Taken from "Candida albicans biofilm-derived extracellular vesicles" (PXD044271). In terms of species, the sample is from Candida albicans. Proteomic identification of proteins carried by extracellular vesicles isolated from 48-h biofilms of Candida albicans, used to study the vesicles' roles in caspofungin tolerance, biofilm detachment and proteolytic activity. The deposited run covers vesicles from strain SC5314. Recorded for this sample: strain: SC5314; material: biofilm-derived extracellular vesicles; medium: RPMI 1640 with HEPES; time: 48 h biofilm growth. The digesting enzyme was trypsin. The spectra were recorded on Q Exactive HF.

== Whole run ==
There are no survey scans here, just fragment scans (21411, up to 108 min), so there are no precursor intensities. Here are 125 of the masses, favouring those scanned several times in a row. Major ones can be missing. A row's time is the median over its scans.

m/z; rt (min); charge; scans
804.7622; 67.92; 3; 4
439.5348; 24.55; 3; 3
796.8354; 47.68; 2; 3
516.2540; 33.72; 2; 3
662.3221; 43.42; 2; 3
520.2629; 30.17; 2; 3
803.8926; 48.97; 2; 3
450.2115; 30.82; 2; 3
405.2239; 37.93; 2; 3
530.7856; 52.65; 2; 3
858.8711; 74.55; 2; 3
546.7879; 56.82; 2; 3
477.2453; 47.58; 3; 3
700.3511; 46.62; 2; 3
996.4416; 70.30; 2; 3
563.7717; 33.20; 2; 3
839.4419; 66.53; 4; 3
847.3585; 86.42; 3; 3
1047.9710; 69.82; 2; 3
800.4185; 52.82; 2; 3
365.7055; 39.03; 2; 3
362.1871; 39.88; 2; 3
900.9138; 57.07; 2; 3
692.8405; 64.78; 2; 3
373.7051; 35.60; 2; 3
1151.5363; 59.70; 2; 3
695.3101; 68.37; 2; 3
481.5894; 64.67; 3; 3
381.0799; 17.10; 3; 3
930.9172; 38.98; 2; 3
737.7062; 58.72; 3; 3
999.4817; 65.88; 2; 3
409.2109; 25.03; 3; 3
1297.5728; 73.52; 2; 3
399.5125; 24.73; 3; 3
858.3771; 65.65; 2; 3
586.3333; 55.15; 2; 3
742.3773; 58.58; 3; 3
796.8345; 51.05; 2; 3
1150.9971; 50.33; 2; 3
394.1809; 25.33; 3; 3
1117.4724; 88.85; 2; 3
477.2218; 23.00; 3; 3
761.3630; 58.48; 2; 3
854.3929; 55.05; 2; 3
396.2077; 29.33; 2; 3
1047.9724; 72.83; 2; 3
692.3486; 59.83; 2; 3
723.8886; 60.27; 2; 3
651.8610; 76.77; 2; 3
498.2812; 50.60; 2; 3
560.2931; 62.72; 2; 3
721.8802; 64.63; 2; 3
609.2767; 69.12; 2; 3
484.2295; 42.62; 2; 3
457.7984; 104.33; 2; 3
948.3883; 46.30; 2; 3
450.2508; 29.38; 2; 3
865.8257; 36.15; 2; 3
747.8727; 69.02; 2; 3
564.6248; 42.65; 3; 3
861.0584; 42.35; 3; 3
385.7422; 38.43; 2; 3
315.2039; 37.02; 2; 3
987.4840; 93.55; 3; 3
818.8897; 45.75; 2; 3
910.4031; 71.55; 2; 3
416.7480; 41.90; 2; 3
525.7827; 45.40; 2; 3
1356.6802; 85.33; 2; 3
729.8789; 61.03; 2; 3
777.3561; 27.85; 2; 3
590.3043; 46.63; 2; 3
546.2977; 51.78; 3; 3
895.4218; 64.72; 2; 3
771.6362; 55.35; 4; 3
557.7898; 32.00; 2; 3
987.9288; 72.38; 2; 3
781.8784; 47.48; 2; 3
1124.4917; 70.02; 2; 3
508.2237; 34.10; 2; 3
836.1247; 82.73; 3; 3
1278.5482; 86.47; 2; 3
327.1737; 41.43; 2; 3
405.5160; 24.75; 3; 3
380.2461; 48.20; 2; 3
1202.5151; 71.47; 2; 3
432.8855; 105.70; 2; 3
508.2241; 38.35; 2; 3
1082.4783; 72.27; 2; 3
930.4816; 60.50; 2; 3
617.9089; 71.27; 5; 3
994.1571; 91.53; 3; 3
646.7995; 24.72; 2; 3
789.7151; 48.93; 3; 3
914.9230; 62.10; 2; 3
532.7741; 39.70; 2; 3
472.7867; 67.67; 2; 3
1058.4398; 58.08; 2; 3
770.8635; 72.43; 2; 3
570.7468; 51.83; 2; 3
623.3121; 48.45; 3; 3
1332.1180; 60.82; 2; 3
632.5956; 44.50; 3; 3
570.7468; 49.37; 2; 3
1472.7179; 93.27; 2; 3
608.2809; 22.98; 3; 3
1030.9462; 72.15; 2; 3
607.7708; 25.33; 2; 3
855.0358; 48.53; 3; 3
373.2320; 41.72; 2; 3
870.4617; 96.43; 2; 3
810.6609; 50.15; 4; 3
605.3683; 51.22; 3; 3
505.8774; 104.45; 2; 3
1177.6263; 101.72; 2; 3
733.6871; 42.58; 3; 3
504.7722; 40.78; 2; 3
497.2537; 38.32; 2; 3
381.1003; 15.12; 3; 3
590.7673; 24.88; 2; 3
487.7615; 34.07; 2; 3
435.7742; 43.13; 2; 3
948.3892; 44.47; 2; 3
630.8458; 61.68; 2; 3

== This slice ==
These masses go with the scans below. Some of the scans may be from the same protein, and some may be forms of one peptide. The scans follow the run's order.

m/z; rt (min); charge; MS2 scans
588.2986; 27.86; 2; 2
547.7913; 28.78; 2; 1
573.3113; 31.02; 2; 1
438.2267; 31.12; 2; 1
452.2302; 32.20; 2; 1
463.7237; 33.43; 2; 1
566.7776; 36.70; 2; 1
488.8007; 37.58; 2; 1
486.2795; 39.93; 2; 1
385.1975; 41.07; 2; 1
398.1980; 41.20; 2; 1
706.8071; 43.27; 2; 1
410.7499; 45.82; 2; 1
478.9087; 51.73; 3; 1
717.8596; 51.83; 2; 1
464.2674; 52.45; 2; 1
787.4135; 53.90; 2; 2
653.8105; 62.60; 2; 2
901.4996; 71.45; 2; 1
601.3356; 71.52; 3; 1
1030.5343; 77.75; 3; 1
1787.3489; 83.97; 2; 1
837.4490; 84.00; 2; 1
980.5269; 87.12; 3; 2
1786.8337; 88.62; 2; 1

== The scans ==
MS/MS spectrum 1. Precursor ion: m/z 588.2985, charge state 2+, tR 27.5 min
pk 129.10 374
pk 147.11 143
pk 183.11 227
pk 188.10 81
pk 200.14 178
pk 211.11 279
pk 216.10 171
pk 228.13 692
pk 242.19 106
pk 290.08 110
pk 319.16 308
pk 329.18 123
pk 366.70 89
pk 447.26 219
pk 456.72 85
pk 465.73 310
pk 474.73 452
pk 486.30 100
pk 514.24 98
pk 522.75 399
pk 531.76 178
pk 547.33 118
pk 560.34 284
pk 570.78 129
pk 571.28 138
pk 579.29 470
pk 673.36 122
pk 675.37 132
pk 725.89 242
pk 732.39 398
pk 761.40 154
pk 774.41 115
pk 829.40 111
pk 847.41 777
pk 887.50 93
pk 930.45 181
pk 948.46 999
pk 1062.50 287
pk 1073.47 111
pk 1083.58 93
Fragment assignments: y1 (147.11), y3 (319.16), y4 (447.26), y5 (560.34), y6 (675.37), y7 (732.39), y7^2 (366.70), y8 (847.41), y9 (948.46), y9^2 (474.73), y10 (1062.50), y10^2 (531.76), b2 (228.13), b3 (329.18), y1-18 (129.10), y8-18 (829.40), y9-18 (930.45), y9-18^2 (465.73), y10-18^2 (522.75), b2-17 (211.11), a2 (200.14), precursor-18^2 (579.29), int NT-28 (188.10), int NT (216.10), int IK (242.19)
Ranked matches:
#1 LNTN(deam)GDIKGDK, probability 0.99

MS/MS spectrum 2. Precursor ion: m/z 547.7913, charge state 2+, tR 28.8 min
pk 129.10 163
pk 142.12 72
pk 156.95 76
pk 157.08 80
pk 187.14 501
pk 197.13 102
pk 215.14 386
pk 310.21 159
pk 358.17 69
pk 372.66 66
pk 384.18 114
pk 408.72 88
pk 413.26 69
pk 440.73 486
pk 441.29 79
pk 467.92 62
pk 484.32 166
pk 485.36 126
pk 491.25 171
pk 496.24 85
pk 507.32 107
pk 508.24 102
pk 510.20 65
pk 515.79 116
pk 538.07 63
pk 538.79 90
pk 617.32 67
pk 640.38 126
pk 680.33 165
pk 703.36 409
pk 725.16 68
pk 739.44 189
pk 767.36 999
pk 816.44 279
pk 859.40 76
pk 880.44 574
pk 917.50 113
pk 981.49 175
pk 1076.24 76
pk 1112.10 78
Fragment assignments: y5 (680.33), y6 (767.36), y6^2 (384.18), y7 (880.44), y7^2 (440.73), y8 (981.49), y8^2 (491.25), b2 (215.14), y1-18 (129.10), y6-64 (703.36), y7-64 (816.44), y7-64^2 (408.72), b2-18 (197.13), b3-18 (310.21), a2 (187.14), precursor-64^2 (515.79), precursor-18^2 (538.79)
Ranked matches:
#1 LTISEEM(ox)KK, probability 0.98

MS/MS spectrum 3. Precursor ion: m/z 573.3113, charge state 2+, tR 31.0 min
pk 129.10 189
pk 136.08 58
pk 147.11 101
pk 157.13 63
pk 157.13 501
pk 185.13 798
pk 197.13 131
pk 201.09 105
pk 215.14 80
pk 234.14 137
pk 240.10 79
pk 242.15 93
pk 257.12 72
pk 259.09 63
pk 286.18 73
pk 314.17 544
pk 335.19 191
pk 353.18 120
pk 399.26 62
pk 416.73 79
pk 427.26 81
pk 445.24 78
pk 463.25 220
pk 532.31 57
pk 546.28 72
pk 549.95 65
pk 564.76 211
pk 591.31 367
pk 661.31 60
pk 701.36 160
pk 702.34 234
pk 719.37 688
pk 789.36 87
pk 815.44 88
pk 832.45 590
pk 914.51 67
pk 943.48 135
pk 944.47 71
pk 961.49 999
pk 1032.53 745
Fragment assignments: y1 (147.11), y2 (234.14), y3 (335.19), y4 (463.25), y5 (591.31), y6 (719.37), y7 (832.45), y7^2 (416.73), y8 (961.49), y9 (1032.53), b2 (185.13), b3 (314.17), b4 (427.26), y1-18 (129.10), y4-18 (445.24), y6-18 (701.36), y6-17 (702.34), y8-18 (943.48), y8-17 (944.47), a2 (157.13), a3 (286.18), a4 (399.26), int AE (201.09), int IQ (242.15), int QQ (257.12)
Ranked matches:
#1 IAEIQQQTSK, probability 0.99

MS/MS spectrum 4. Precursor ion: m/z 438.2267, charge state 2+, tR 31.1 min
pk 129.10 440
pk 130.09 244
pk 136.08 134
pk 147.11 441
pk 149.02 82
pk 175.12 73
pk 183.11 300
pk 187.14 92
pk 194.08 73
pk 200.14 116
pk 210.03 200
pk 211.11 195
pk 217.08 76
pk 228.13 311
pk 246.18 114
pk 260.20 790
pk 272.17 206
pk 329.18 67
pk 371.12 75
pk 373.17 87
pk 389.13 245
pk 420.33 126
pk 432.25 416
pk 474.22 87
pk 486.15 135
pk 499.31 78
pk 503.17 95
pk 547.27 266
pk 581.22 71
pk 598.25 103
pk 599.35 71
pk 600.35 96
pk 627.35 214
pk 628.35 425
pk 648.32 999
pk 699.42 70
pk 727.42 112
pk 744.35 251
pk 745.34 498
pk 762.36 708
Against scan 1, this peptide measures about 300.14 Da lighter. Recurring here: scan 1's b2, b3 and y1. Shifted by that mass: scan 1's y5 to 260.20 (y2 here), y7 to 432.25 (y4 here), y8 to 547.27 (y5 here), y9 to 648.32 (y6 here), y10 to 762.36 (y7 here).
Fragment assignments: y1 (147.11), y2 (260.20), y4 (432.25), y5 (547.27), y6 (648.32), y7 (762.36), b2 (228.13), b3 (329.18), y1-18 (129.10), y1-17 (130.09), y7-18 (744.35), y7-17 (745.34), y7-17^2 (373.17), b2-17 (211.11), b6-18 (598.25), a2 (200.14), int TN(deam) (217.08), int TN(deam)GD (389.13)
Ranked matches:
#1 LNTN(deam)GDIK, probability 0.99

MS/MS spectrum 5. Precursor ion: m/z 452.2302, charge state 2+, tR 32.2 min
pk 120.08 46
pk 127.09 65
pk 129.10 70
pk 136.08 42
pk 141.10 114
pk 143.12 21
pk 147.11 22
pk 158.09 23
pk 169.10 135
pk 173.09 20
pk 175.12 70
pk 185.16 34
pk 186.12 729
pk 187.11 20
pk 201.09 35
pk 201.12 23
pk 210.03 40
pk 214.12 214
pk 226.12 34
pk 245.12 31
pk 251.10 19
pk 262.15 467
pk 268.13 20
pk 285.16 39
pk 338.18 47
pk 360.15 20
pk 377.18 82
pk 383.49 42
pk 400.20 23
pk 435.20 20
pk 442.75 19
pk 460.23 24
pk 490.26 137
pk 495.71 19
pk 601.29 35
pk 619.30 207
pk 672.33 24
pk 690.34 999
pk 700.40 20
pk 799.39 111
Fragment assignments: y1 (175.12), y2 (262.15), y3 (377.18), y4 (490.26), y5 (619.30), y6 (690.34), b2 (214.12), b3 (285.16), y1-17 (158.09), y2-17 (245.12), y3-17 (360.15), y5-18 (601.29), y6-18 (672.33), b3-17 (268.13), a2 (186.12), int AE-28 (173.09), int AE (201.09)
Ranked matches:
#1 NVAEIDSR, probability 0.99

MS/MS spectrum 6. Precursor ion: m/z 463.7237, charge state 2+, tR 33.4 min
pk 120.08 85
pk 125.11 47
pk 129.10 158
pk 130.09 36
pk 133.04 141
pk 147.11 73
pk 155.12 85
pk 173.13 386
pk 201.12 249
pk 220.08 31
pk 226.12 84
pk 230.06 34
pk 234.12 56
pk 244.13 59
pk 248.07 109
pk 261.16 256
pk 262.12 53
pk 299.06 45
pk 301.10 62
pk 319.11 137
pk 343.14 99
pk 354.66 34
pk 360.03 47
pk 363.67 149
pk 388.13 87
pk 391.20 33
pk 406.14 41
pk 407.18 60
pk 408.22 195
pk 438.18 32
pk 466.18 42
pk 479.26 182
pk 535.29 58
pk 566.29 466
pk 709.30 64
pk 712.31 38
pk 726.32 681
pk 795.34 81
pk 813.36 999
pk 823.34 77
Fragment assignments: y1 (147.11), y2 (261.16), y3 (408.22), y4 (479.26), y5 (566.29), y6 (726.32), y6^2 (363.67), y7 (813.36), y7^2 (407.18), b2 (201.12), y1-18 (129.10), y1-17 (130.09), y2-17 (244.13), y3-17 (391.20), y6-17 (709.30), y6-18^2 (354.66), y7-18 (795.34), b3-18 (343.14), a2 (173.13), int SC(cam)-28 (220.08), int SC(cam)-18 (230.06), int FN-28 (234.12), int SC(cam) (248.07), int FN (262.12), int C(cam)SA-18 (301.10), int C(cam)SA (319.11), int SC(cam)SA (406.14), int C(cam)SAF (466.18), imm. F (120.08), imm. C(cam) (133.04)
Ranked matches:
#1 LSC(cam)SAFNK, probability 0.99

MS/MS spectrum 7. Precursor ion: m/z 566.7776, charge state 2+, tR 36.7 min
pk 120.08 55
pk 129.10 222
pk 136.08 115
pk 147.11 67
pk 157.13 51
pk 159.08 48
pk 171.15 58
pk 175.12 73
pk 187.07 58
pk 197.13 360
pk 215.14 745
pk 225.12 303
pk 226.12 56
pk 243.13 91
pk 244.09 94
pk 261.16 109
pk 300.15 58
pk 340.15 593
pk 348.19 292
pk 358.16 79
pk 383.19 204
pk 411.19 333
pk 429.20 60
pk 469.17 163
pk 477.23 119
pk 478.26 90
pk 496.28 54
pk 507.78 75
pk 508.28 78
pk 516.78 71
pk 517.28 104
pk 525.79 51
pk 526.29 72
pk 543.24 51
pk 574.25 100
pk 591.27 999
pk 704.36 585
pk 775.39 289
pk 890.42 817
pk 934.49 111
Fragment assignments: y1 (147.11), y2 (261.16), y3 (348.19), y4 (477.23), y5 (591.27), y6 (704.36), y7 (775.39), y8 (890.42), b2 (243.13), b3 (358.16), b4 (429.20), y1-18 (129.10), y5-17 (574.25), b2-18 (225.12), b3-18 (340.15), b4-18 (411.19), a2 (215.14), int DA-28 (159.08), int DA (187.07), int NE (244.09), int LDA (300.15)
Ranked matches:
#1 ELDAINESNK, probability 0.99

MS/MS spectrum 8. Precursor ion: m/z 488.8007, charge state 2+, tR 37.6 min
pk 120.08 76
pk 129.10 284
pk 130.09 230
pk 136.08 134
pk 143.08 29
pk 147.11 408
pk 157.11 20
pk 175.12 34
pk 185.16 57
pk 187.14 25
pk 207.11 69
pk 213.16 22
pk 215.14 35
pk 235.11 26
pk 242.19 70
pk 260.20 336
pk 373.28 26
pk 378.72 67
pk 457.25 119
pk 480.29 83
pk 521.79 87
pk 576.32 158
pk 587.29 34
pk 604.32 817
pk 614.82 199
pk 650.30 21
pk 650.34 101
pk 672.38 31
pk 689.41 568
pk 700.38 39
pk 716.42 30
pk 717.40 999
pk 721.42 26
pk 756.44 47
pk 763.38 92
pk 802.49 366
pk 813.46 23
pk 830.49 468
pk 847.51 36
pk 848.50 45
Fragment assignments: y1 (147.11), y2 (260.20), y3 (373.28), y7 (721.42), b5 (457.25), b6 (604.32), b7 (717.40), b8 (830.49), y1-18 (129.10), y1-17 (130.09), y2-18 (242.19), b6-17 (587.29), b7-17 (700.38), b8-17 (813.46), a6 (576.32), a7 (689.41), a8 (802.49), precursor-17^2 (480.29), imm. F (120.08)
Ranked matches:
#1 RVSGGFILK, probability 0.99

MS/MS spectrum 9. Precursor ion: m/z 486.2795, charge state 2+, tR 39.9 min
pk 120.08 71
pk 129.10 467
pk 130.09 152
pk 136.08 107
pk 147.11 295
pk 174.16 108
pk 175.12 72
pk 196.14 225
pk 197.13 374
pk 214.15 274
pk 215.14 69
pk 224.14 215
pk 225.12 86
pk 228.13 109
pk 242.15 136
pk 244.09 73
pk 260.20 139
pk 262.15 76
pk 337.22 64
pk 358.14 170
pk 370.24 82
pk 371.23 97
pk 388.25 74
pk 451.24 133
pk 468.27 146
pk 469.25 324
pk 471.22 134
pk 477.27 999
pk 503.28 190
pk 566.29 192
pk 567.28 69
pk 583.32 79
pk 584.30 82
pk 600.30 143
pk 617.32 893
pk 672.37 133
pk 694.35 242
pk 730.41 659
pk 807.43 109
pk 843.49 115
Fragment assignments: y1 (147.11), y2 (260.20), y3 (388.25), y4 (503.28), y5 (617.32), y6 (730.41), y7 (843.49), b2 (242.15), b5 (584.30), y1-18 (129.10), y1-17 (130.09), y3-18 (370.24), y3-17 (371.23), y5-17 (600.30), b2-18 (224.14), b2-17 (225.12), b3-18 (337.22), b5-18 (566.29), b6-18 (694.35), b7-18 (807.43), a2 (214.15), precursor-18^2 (477.27), int IN (228.13), int DQ (244.09), int NDQ (358.14), int INDQ (471.22)
Ranked matches:
#1 QLINDQIK, probability 0.99

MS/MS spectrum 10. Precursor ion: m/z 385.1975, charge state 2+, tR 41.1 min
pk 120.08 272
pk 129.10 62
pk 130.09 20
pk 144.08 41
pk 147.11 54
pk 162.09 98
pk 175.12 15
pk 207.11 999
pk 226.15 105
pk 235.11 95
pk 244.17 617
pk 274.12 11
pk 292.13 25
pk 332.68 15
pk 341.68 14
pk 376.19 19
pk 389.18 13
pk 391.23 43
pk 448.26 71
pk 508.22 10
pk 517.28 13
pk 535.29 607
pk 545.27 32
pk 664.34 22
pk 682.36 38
Fragment assignments: y1 (147.11), y2 (244.17), y3 (391.23), y4 (448.26), y5 (535.29), y6 (682.36), y6^2 (341.68), b2 (235.11), y1-18 (129.10), y1-17 (130.09), y2-18 (226.15), y5-18 (517.28), y6-18 (664.34), y6-18^2 (332.68), b5-18 (508.22), a2 (207.11), precursor-18^2 (376.19), int FSG-18 (274.12), int FSG (292.13), int SGFP (389.18), imm. F (120.08)
Ranked matches:
#1 SFSGFPK, probability 0.99

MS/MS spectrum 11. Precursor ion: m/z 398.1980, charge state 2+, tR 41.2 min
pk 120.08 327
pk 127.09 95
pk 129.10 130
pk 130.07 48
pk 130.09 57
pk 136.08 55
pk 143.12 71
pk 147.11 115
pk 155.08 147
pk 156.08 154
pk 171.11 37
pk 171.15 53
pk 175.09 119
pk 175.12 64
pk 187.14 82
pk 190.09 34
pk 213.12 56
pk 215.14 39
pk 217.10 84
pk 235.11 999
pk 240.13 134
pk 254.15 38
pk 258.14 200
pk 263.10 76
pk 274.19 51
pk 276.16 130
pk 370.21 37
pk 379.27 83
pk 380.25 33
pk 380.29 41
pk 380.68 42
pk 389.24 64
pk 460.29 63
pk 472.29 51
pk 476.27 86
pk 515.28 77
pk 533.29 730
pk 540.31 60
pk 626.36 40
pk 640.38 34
Fragment assignments: y1 (147.11), y2 (276.16), y3 (389.24), y4 (476.27), y5 (533.29), b2 (263.10), y1-18 (129.10), y1-17 (130.09), y2-18 (258.14), y5-18 (515.28), a2 (235.11), imm. F (120.08)
Ranked matches:
#1 DFGSIEK, probability 0.98

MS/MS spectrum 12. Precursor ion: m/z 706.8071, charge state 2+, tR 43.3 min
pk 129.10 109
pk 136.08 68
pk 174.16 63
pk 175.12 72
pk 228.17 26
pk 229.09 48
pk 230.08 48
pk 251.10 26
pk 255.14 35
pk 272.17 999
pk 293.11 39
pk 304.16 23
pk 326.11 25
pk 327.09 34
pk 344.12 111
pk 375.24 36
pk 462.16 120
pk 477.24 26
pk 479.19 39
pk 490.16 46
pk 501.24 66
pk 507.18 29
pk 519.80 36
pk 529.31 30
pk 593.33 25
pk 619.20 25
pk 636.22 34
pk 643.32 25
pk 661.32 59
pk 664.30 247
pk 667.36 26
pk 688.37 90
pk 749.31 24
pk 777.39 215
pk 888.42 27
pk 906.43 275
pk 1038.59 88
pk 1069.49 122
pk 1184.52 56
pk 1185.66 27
Fragment assignments: y1 (175.12), y2 (272.17), y4 (501.24), y5 (664.30), y6 (777.39), y7 (906.43), y8 (1069.49), y9 (1184.52), b3 (229.09), b4 (344.12), b5 (507.18), b6 (636.22), b7 (749.31), y2-17 (255.14), y7-18 (888.42), b4-18 (326.11), b4-17 (327.09), b5-17 (490.16), b6-17 (619.20), a5 (479.19), int ND (230.08), int YE (293.11), imm. Y (136.08)
Ranked matches:
#1 GGNDYEIYNDPR, probability 0.99

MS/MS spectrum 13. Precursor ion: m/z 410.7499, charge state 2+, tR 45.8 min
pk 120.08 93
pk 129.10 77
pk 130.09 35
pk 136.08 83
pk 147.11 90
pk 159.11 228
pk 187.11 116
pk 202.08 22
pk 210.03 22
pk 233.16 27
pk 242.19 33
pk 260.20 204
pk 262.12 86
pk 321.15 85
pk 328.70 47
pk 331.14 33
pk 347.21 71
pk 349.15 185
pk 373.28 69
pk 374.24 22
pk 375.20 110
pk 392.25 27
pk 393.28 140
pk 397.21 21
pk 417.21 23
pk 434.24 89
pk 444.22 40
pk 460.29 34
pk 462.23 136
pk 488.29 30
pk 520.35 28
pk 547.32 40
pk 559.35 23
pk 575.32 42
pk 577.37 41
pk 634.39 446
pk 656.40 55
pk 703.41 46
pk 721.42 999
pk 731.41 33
Compared with scan 8, the neutral mass is about 156.10 Da lighter. Shared peaks include that scan's y1, y2, y3 and y7.
Fragment assignments: y1 (147.11), y2 (260.20), y3 (373.28), y4 (520.35), y5 (577.37), y6 (634.39), y7 (721.42), b2 (187.11), y1-18 (129.10), y1-17 (130.09), y2-18 (242.19), y7-18 (703.41), a2 (159.11), int SGG (202.08), int GGF (262.12), int SGGF (349.15), int FIL (374.24), int GGFI (375.20), imm. F (120.08)
Ranked matches:
#1 VSGGFILK, probability 0.99

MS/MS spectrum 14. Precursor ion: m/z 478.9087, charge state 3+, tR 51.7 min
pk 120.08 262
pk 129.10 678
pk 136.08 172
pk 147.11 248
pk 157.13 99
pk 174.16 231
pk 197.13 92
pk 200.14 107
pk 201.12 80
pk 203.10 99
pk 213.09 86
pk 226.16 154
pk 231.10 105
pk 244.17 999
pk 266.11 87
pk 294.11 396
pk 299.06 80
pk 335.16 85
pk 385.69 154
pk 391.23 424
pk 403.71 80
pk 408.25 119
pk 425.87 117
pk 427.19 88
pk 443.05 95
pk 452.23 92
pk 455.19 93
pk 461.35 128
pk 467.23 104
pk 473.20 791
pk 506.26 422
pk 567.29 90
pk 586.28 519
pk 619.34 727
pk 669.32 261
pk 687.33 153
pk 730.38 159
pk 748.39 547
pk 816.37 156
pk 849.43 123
Fragment assignments: y1 (147.11), y2 (244.17), y3 (391.23), y4 (506.26), y5 (619.34), y6 (748.39), y7 (849.43), b4 (473.20), b5 (586.28), b6 (687.33), b7 (816.37), y1-18 (129.10), y2-18 (226.16), y6-18 (730.38), b4-18 (455.19), b6-18 (669.32), b6-18^2 (335.16), int TE-28 (203.10), int TE-18 (213.09), int TE (231.10), imm. F (120.08)
Ranked matches:
#1 KNDDLTELDFPK, probability 0.99

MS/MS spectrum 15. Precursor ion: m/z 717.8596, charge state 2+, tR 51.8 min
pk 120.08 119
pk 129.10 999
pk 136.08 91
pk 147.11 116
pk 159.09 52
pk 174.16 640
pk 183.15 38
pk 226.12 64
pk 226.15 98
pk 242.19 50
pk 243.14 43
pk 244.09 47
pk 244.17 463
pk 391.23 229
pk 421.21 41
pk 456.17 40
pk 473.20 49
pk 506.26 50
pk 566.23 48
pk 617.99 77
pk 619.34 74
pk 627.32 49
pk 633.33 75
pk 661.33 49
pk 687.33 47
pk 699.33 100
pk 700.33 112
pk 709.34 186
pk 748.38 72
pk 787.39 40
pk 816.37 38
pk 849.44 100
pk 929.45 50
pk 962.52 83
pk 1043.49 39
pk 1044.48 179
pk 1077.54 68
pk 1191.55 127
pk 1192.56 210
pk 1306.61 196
Same neutral mass as scan 14, at another charge and at about the same time. The peaks in common include scan 14's b7, y1, y2, y3, y4, y5, y6 and y7.
Fragment assignments: y1 (147.11), y2 (244.17), y3 (391.23), y4 (506.26), y5 (619.34), y6 (748.38), y7 (849.44), y8 (962.52), y9 (1077.54), y10 (1192.56), y11 (1306.61), b2 (243.14), b4 (473.20), b6 (687.33), b7 (816.37), b8 (929.45), b9 (1044.48), b10 (1191.55), y1-18 (129.10), y2-18 (226.15), b2-17 (226.12), b4-17 (456.17), precursor-17^2 (709.34), imm. F (120.08)
Ranked matches:
#1 KNDDLTELDFPK, probability 0.99

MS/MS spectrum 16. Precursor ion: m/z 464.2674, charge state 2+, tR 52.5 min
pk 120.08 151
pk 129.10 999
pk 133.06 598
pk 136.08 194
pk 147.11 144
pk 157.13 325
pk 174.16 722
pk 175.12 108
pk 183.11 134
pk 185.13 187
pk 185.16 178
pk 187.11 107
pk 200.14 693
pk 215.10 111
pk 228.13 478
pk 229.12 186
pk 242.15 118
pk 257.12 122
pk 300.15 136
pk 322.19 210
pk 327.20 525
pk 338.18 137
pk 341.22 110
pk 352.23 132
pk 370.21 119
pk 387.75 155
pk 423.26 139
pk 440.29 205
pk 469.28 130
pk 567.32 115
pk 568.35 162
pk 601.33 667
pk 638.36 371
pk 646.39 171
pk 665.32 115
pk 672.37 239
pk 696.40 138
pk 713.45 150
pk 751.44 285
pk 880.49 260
Fragment assignments: y1 (133.06), y5 (601.33), b2 (228.13), b3 (327.20), b4 (440.29), b5 (568.35), b6 (696.40), y2-17 (215.10), b4-17 (423.26), a2 (200.14), int VLQ (341.22), int LQQ (370.21), int VLQQ (469.28)
Ranked matches:
#1 NIVLQQVN, probability 0.99

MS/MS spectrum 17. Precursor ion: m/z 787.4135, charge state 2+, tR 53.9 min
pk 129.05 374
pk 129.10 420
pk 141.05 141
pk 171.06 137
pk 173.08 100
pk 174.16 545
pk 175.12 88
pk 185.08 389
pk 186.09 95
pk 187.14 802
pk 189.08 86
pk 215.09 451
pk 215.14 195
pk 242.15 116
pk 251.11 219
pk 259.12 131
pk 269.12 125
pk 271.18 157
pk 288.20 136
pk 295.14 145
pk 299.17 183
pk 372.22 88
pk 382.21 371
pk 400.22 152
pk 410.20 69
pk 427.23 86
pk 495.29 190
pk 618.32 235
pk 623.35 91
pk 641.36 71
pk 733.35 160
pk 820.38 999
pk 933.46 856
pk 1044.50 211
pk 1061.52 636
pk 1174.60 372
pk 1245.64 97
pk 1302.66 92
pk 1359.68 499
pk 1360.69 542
Fragment assignments: y1 (175.12), y2 (288.20), y5 (618.32), y6 (733.35), y7 (820.38), y8 (933.46), y9 (1061.52), y10 (1174.60), y11 (1245.64), y12 (1302.66), y13 (1359.68), b2 (215.14), b5 (400.22), b7 (641.36), y2-17 (271.18), y9-17 (1044.50), b5-18 (382.21), b6-18 (495.29), b7-18 (623.35), a2 (187.14), a5 (372.22), int GGA (186.09), int LQ (242.15), int IGGA (299.17), y13 isotope (1360.69)
Ranked matches:
#1 TIGGALQISDNSELR, probability 0.99

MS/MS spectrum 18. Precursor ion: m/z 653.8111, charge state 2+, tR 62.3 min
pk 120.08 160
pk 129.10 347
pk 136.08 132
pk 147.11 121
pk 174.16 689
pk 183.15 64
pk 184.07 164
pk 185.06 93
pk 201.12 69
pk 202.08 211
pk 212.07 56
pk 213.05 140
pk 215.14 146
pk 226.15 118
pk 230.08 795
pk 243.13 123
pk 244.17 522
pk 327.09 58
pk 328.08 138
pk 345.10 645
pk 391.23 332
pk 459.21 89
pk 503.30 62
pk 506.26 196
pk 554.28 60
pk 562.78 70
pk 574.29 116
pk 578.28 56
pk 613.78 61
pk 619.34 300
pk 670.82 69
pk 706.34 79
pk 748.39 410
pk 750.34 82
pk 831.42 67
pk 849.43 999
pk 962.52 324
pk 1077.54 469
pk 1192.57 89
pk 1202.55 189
Against scan 14, this peptide measures about 128.10 Da lighter. Recurring here: that scan's y1, y2, y3, y4, y5, y6 and y7. Moved by the same mass: scan 14's b4 to 345.10 (b3 here).
Fragment assignments: y1 (147.11), y2 (244.17), y3 (391.23), y4 (506.26), y5 (619.34), y6 (748.39), y7 (849.43), y8 (962.52), y9 (1077.54), y10 (1192.57), b2 (230.08), b3 (345.10), y1-18 (129.10), y2-18 (226.15), y7-18 (831.42), b2-18 (212.07), b2-17 (213.05), b3-18 (327.09), b3-17 (328.08), a2 (202.08), int LT (215.14), int EL (243.13), int DLTE (459.21), imm. F (120.08)
Ranked matches:
#1 NDDLTELDFPK, probability 0.99

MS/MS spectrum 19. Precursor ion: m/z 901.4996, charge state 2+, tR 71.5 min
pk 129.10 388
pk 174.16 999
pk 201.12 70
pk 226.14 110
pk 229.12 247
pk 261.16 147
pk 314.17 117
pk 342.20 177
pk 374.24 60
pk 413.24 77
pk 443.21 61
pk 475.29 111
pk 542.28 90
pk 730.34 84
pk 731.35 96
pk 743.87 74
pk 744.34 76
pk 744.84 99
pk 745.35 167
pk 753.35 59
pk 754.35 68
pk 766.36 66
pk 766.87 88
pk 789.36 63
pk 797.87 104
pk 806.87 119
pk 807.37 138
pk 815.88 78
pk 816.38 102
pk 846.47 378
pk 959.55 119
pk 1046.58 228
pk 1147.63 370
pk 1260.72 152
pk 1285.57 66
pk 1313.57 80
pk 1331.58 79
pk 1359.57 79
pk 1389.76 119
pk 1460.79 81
Fragment assignments: y2 (261.16), y3 (374.24), y4 (475.29), y8 (846.47), y9 (959.55), y10 (1046.58), y11 (1147.63), y12 (1260.72), y13 (1389.76), y14 (1460.79), b2 (229.12), b3 (342.20), b4 (413.24), b5 (542.28), y1-18 (129.10), a2 (201.12), int ELA (314.17), int ELAE (443.21)
Ranked matches:
#1 VELAELTSIGNSLTINK, probability 0.99

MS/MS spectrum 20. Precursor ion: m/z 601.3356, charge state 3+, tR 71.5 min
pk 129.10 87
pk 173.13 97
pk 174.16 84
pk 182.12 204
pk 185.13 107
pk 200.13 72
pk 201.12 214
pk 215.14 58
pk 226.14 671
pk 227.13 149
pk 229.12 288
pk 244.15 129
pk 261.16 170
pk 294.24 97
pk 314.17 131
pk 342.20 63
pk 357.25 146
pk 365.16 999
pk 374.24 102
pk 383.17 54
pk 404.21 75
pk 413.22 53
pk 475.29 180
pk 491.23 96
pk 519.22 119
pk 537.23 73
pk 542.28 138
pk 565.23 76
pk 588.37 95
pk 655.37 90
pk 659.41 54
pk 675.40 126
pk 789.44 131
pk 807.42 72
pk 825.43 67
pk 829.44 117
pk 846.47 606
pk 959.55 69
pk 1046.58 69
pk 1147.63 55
Same neutral mass as scan 19, in a different charge state and at about the same time. Shared peaks include that scan's b5, y2, y3, y4, y8, y9, y10 and y11.
Fragment assignments: y2 (261.16), y3 (374.24), y4 (475.29), y5 (588.37), y6 (675.40), y7 (789.44), y8 (846.47), y9 (959.55), y10 (1046.58), y11 (1147.63), b2 (229.12), b3 (342.20), b5 (542.28), b6 (655.37), y1-18 (129.10), y8-17 (829.44), b8-18 (825.43), a2 (201.12), int LA (185.13), int LT (215.14), int ELA (314.17)
Ranked matches:
#1 VELAELTSIGNSLTINK, probability 0.99

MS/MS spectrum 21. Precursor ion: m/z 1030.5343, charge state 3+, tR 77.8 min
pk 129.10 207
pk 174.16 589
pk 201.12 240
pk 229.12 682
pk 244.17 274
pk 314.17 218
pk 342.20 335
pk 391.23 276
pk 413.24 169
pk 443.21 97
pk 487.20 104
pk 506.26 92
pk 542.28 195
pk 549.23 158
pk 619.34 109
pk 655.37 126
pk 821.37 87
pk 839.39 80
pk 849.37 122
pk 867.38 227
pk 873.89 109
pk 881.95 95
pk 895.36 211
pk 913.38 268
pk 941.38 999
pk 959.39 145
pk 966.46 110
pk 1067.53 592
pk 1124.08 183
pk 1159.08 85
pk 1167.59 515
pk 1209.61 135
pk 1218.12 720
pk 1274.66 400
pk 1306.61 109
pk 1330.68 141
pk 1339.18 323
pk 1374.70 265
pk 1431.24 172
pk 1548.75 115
Relative to scan 20, this peptide measures about 1287.60 Da heavier. The peaks in common include scan 20's b2, b3, b5 and b6. Shifted by that mass: scan 20's y2 to 1548.75 (y13 here).
Fragment assignments: y2 (244.17), y3 (391.23), y4 (506.26), y5 (619.34), y11 (1306.61), y13 (1548.75), y15^2 (881.95), y19^2 (1067.53), y20^2 (1124.08), y21^2 (1167.59), y22^2 (1218.12), y23^2 (1274.66), y24^2 (1339.18), y25^2 (1374.70), y26^2 (1431.24), b2 (229.12), b3 (342.20), b4 (413.24), b5 (542.28), b6 (655.37), y1-18 (129.10), y21-17^2 (1159.08), y22-17^2 (1209.61), y24-17^2 (1330.68), a2 (201.12), int ELA (314.17), int ELAE (443.21)
Ranked matches:
#1 VELAELTSIGNSLTINKNDDLTELDFPK, probability 0.99

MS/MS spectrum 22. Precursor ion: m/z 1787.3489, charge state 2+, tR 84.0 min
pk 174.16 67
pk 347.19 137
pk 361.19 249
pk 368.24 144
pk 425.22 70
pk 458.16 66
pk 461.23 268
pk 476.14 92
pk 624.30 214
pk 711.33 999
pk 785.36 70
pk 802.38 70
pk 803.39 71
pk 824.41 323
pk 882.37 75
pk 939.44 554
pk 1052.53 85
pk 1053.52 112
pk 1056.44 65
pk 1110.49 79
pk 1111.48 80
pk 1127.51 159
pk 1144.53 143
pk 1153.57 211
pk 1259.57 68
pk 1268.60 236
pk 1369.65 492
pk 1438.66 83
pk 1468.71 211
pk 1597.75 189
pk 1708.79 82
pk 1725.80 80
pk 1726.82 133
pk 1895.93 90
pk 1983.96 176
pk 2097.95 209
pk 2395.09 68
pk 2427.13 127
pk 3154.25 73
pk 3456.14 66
Fragment assignments: y3 (347.19), y4 (461.23), y5 (624.30), y6 (711.33), y7 (824.41), y8 (939.44), y9 (1052.53), y10 (1153.57), y11 (1268.60), y12 (1369.65), y13 (1468.71), y14 (1597.75), y15 (1725.80), y17 (1895.93), y22 (2427.13), b3 (361.19), b7 (802.38), b10 (1144.53), y15-17 (1708.79), b7-17 (785.36), b10-17 (1127.51), int NNND (458.16), b7 isotope (803.39), y9 isotope (1053.52)
Ranked matches:
#1 VFNVNNNDNIDTIDSGLQEVTDTIDISYNAEK isolated at M+3, probability 0.99

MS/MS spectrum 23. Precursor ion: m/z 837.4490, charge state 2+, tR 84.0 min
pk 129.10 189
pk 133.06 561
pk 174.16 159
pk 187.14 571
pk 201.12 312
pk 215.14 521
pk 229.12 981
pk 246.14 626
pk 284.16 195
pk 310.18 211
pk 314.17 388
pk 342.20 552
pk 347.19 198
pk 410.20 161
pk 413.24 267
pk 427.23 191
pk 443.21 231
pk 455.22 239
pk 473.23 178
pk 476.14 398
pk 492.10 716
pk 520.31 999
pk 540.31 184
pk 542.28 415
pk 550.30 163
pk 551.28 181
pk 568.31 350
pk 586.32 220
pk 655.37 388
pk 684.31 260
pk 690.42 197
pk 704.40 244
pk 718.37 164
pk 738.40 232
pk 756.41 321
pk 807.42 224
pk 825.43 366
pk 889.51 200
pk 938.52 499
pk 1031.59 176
Compared with scan 19, the neutral mass is about 128.10 Da lighter. The peaks in common include scan 19's b2, b3, b4 and b5. Moved by the same mass: that scan's y3 to 246.14 (y2 here), y4 to 347.19 (y3 here), y8 to 718.37 (y7 here).
Fragment assignments: y1 (133.06), y2 (246.14), y3 (347.19), y7 (718.37), b2 (229.12), b3 (342.20), b4 (413.24), b5 (542.28), b6 (655.37), b7 (756.41), b7-18 (738.40), b8-18 (825.43), b9-18 (938.52), a2 (201.12), int LT-28 (187.14), int LT (215.14), int ELA (314.17), int ELAE (443.21)
Ranked matches:
#1 VELAELTSIGNSLTIN, probability 0.99

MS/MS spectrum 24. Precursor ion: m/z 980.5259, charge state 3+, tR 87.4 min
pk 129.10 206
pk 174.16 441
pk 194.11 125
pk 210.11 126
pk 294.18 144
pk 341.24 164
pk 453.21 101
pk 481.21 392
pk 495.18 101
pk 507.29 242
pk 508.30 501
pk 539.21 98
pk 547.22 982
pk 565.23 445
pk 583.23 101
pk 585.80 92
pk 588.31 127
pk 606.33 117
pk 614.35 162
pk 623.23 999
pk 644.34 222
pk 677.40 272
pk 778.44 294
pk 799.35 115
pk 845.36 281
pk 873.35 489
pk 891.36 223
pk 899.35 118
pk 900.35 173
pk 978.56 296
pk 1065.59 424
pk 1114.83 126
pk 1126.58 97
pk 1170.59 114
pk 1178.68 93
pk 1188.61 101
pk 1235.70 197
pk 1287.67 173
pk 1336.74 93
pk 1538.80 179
Fragment assignments: y2 (294.18), y4 (507.29), y6 (677.40), y7 (778.44), y9 (978.56), y10 (1065.59), y11 (1178.68), y12 (1235.70), y13 (1336.74), y15 (1538.80), b7 (614.35), b13 (1188.61), b14 (1287.67), y1-18 (129.10), b13-18 (1170.59), y4 isotope (508.30)
Ranked matches:
#1 TGLTAGITSAESVVISDTGLSSLTGINVFK isolated at M+1, probability 0.90

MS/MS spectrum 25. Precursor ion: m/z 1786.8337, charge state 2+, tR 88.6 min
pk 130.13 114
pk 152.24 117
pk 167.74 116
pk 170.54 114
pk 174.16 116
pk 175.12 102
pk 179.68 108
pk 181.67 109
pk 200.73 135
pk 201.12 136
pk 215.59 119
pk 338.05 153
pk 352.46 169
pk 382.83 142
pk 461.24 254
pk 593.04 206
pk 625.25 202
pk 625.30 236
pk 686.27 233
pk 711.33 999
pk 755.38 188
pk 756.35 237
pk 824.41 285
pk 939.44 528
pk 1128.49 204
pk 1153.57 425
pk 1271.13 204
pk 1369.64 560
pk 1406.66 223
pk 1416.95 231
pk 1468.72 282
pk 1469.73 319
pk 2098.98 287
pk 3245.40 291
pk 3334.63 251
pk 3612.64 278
Fragment assignments: y4 (461.24), y6 (711.33), y7 (824.41), y8 (939.44), y10 (1153.57), y12 (1369.64), y13 (1468.72), b10-17 (1128.49), y13 isotope (1469.73)
Ranked matches:
#1 VFNVN(deam)NNDNIDTIDSGLQEVTDTIDISYNAEK isolated at M+1, probability 0.15
#2 VFN(deam)VNNNDNIDTIDSGLQEVTDTIDISYNAEK isolated at M+1, probability 0.10
#3 VFNVNNN(deam)DNIDTIDSGLQEVTDTIDISYNAEK isolated at M+1, probability 0.10
#4 VFNVNN(deam)NDNIDTIDSGLQEVTDTIDISYNAEK isolated at M+1, probability 0.10

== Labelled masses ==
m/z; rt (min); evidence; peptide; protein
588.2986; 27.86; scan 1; LNTN(deam)GDIKGDK; ECM33
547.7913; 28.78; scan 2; LTISEEM(ox)KK; PMM1
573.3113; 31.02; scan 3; IAEIQQQTSK; BFR1
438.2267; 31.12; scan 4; LNTN(deam)GDIK; ECM33
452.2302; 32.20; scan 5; NVAEIDSR; BFR1
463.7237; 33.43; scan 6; LSC(cam)SAFNK; ECM33
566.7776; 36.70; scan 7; ELDAINESNK; BFR1
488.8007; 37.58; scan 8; RVSGGFILK; ECM33
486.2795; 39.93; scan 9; QLINDQIK; BFR1
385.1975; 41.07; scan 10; SFSGFPK; ECM33
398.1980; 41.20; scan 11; DFGSIEK; BFR1
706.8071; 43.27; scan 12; GGNDYEIYNDPR; PMM1
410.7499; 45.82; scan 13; VSGGFILK; ECM33
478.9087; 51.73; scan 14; KNDDLTELDFPK; ECM33
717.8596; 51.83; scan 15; KNDDLTELDFPK; ECM33
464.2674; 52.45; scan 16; NIVLQQVN; ECM33
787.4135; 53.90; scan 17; TIGGALQISDNSELR; ECM33
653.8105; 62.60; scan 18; NDDLTELDFPK; ECM33
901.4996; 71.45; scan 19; VELAELTSIGNSLTINK; ECM33
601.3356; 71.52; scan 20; VELAELTSIGNSLTINK; ECM33
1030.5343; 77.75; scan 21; VELAELTSIGNSLTINKNDDLTELDFPK; ECM33
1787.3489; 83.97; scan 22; VFNVNNNDNIDTIDSGLQEVTDTIDISYNAEK isolated at M+3; ECM33
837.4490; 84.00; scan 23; VELAELTSIGNSLTIN; ECM33
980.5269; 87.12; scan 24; TGLTAGITSAESVVISDTGLSSLTGINVFK isolated at M+1; ECM33
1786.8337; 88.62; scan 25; VFNVN(deam)NNDNIDTIDSGLQEVTDTIDISYNAEK isolated at M+1 (only a guess); ECM33, if the peptide is right

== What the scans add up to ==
- Scans 1, 4, 6, 8, 10, 13, 14, 15, 16, 17, 18, 19, 20, 21, 22, 23 and 24: 15 peptides of Ecm33p (ECM33, A0A1D8PCY4). These scans cover residues 139-168, 171-202, 215-222, 246-273, 276-297, 321-329 and 334-352 of its 423 residues. Scan 25 may belong here too.
- Scans 2 and 12: 2 peptides of Phosphomannomutase (PMM1, P31353). These scans cover residues 26-34 and 218-229 of its 252 residues.
- Scans 3, 5, 7, 9 and 11: 5 peptides of Bfr1p (BFR1, Q5AMT7). These scans cover residues 88-95, 105-114, 119-126, 160-166 and 203-212 of its 462 residues.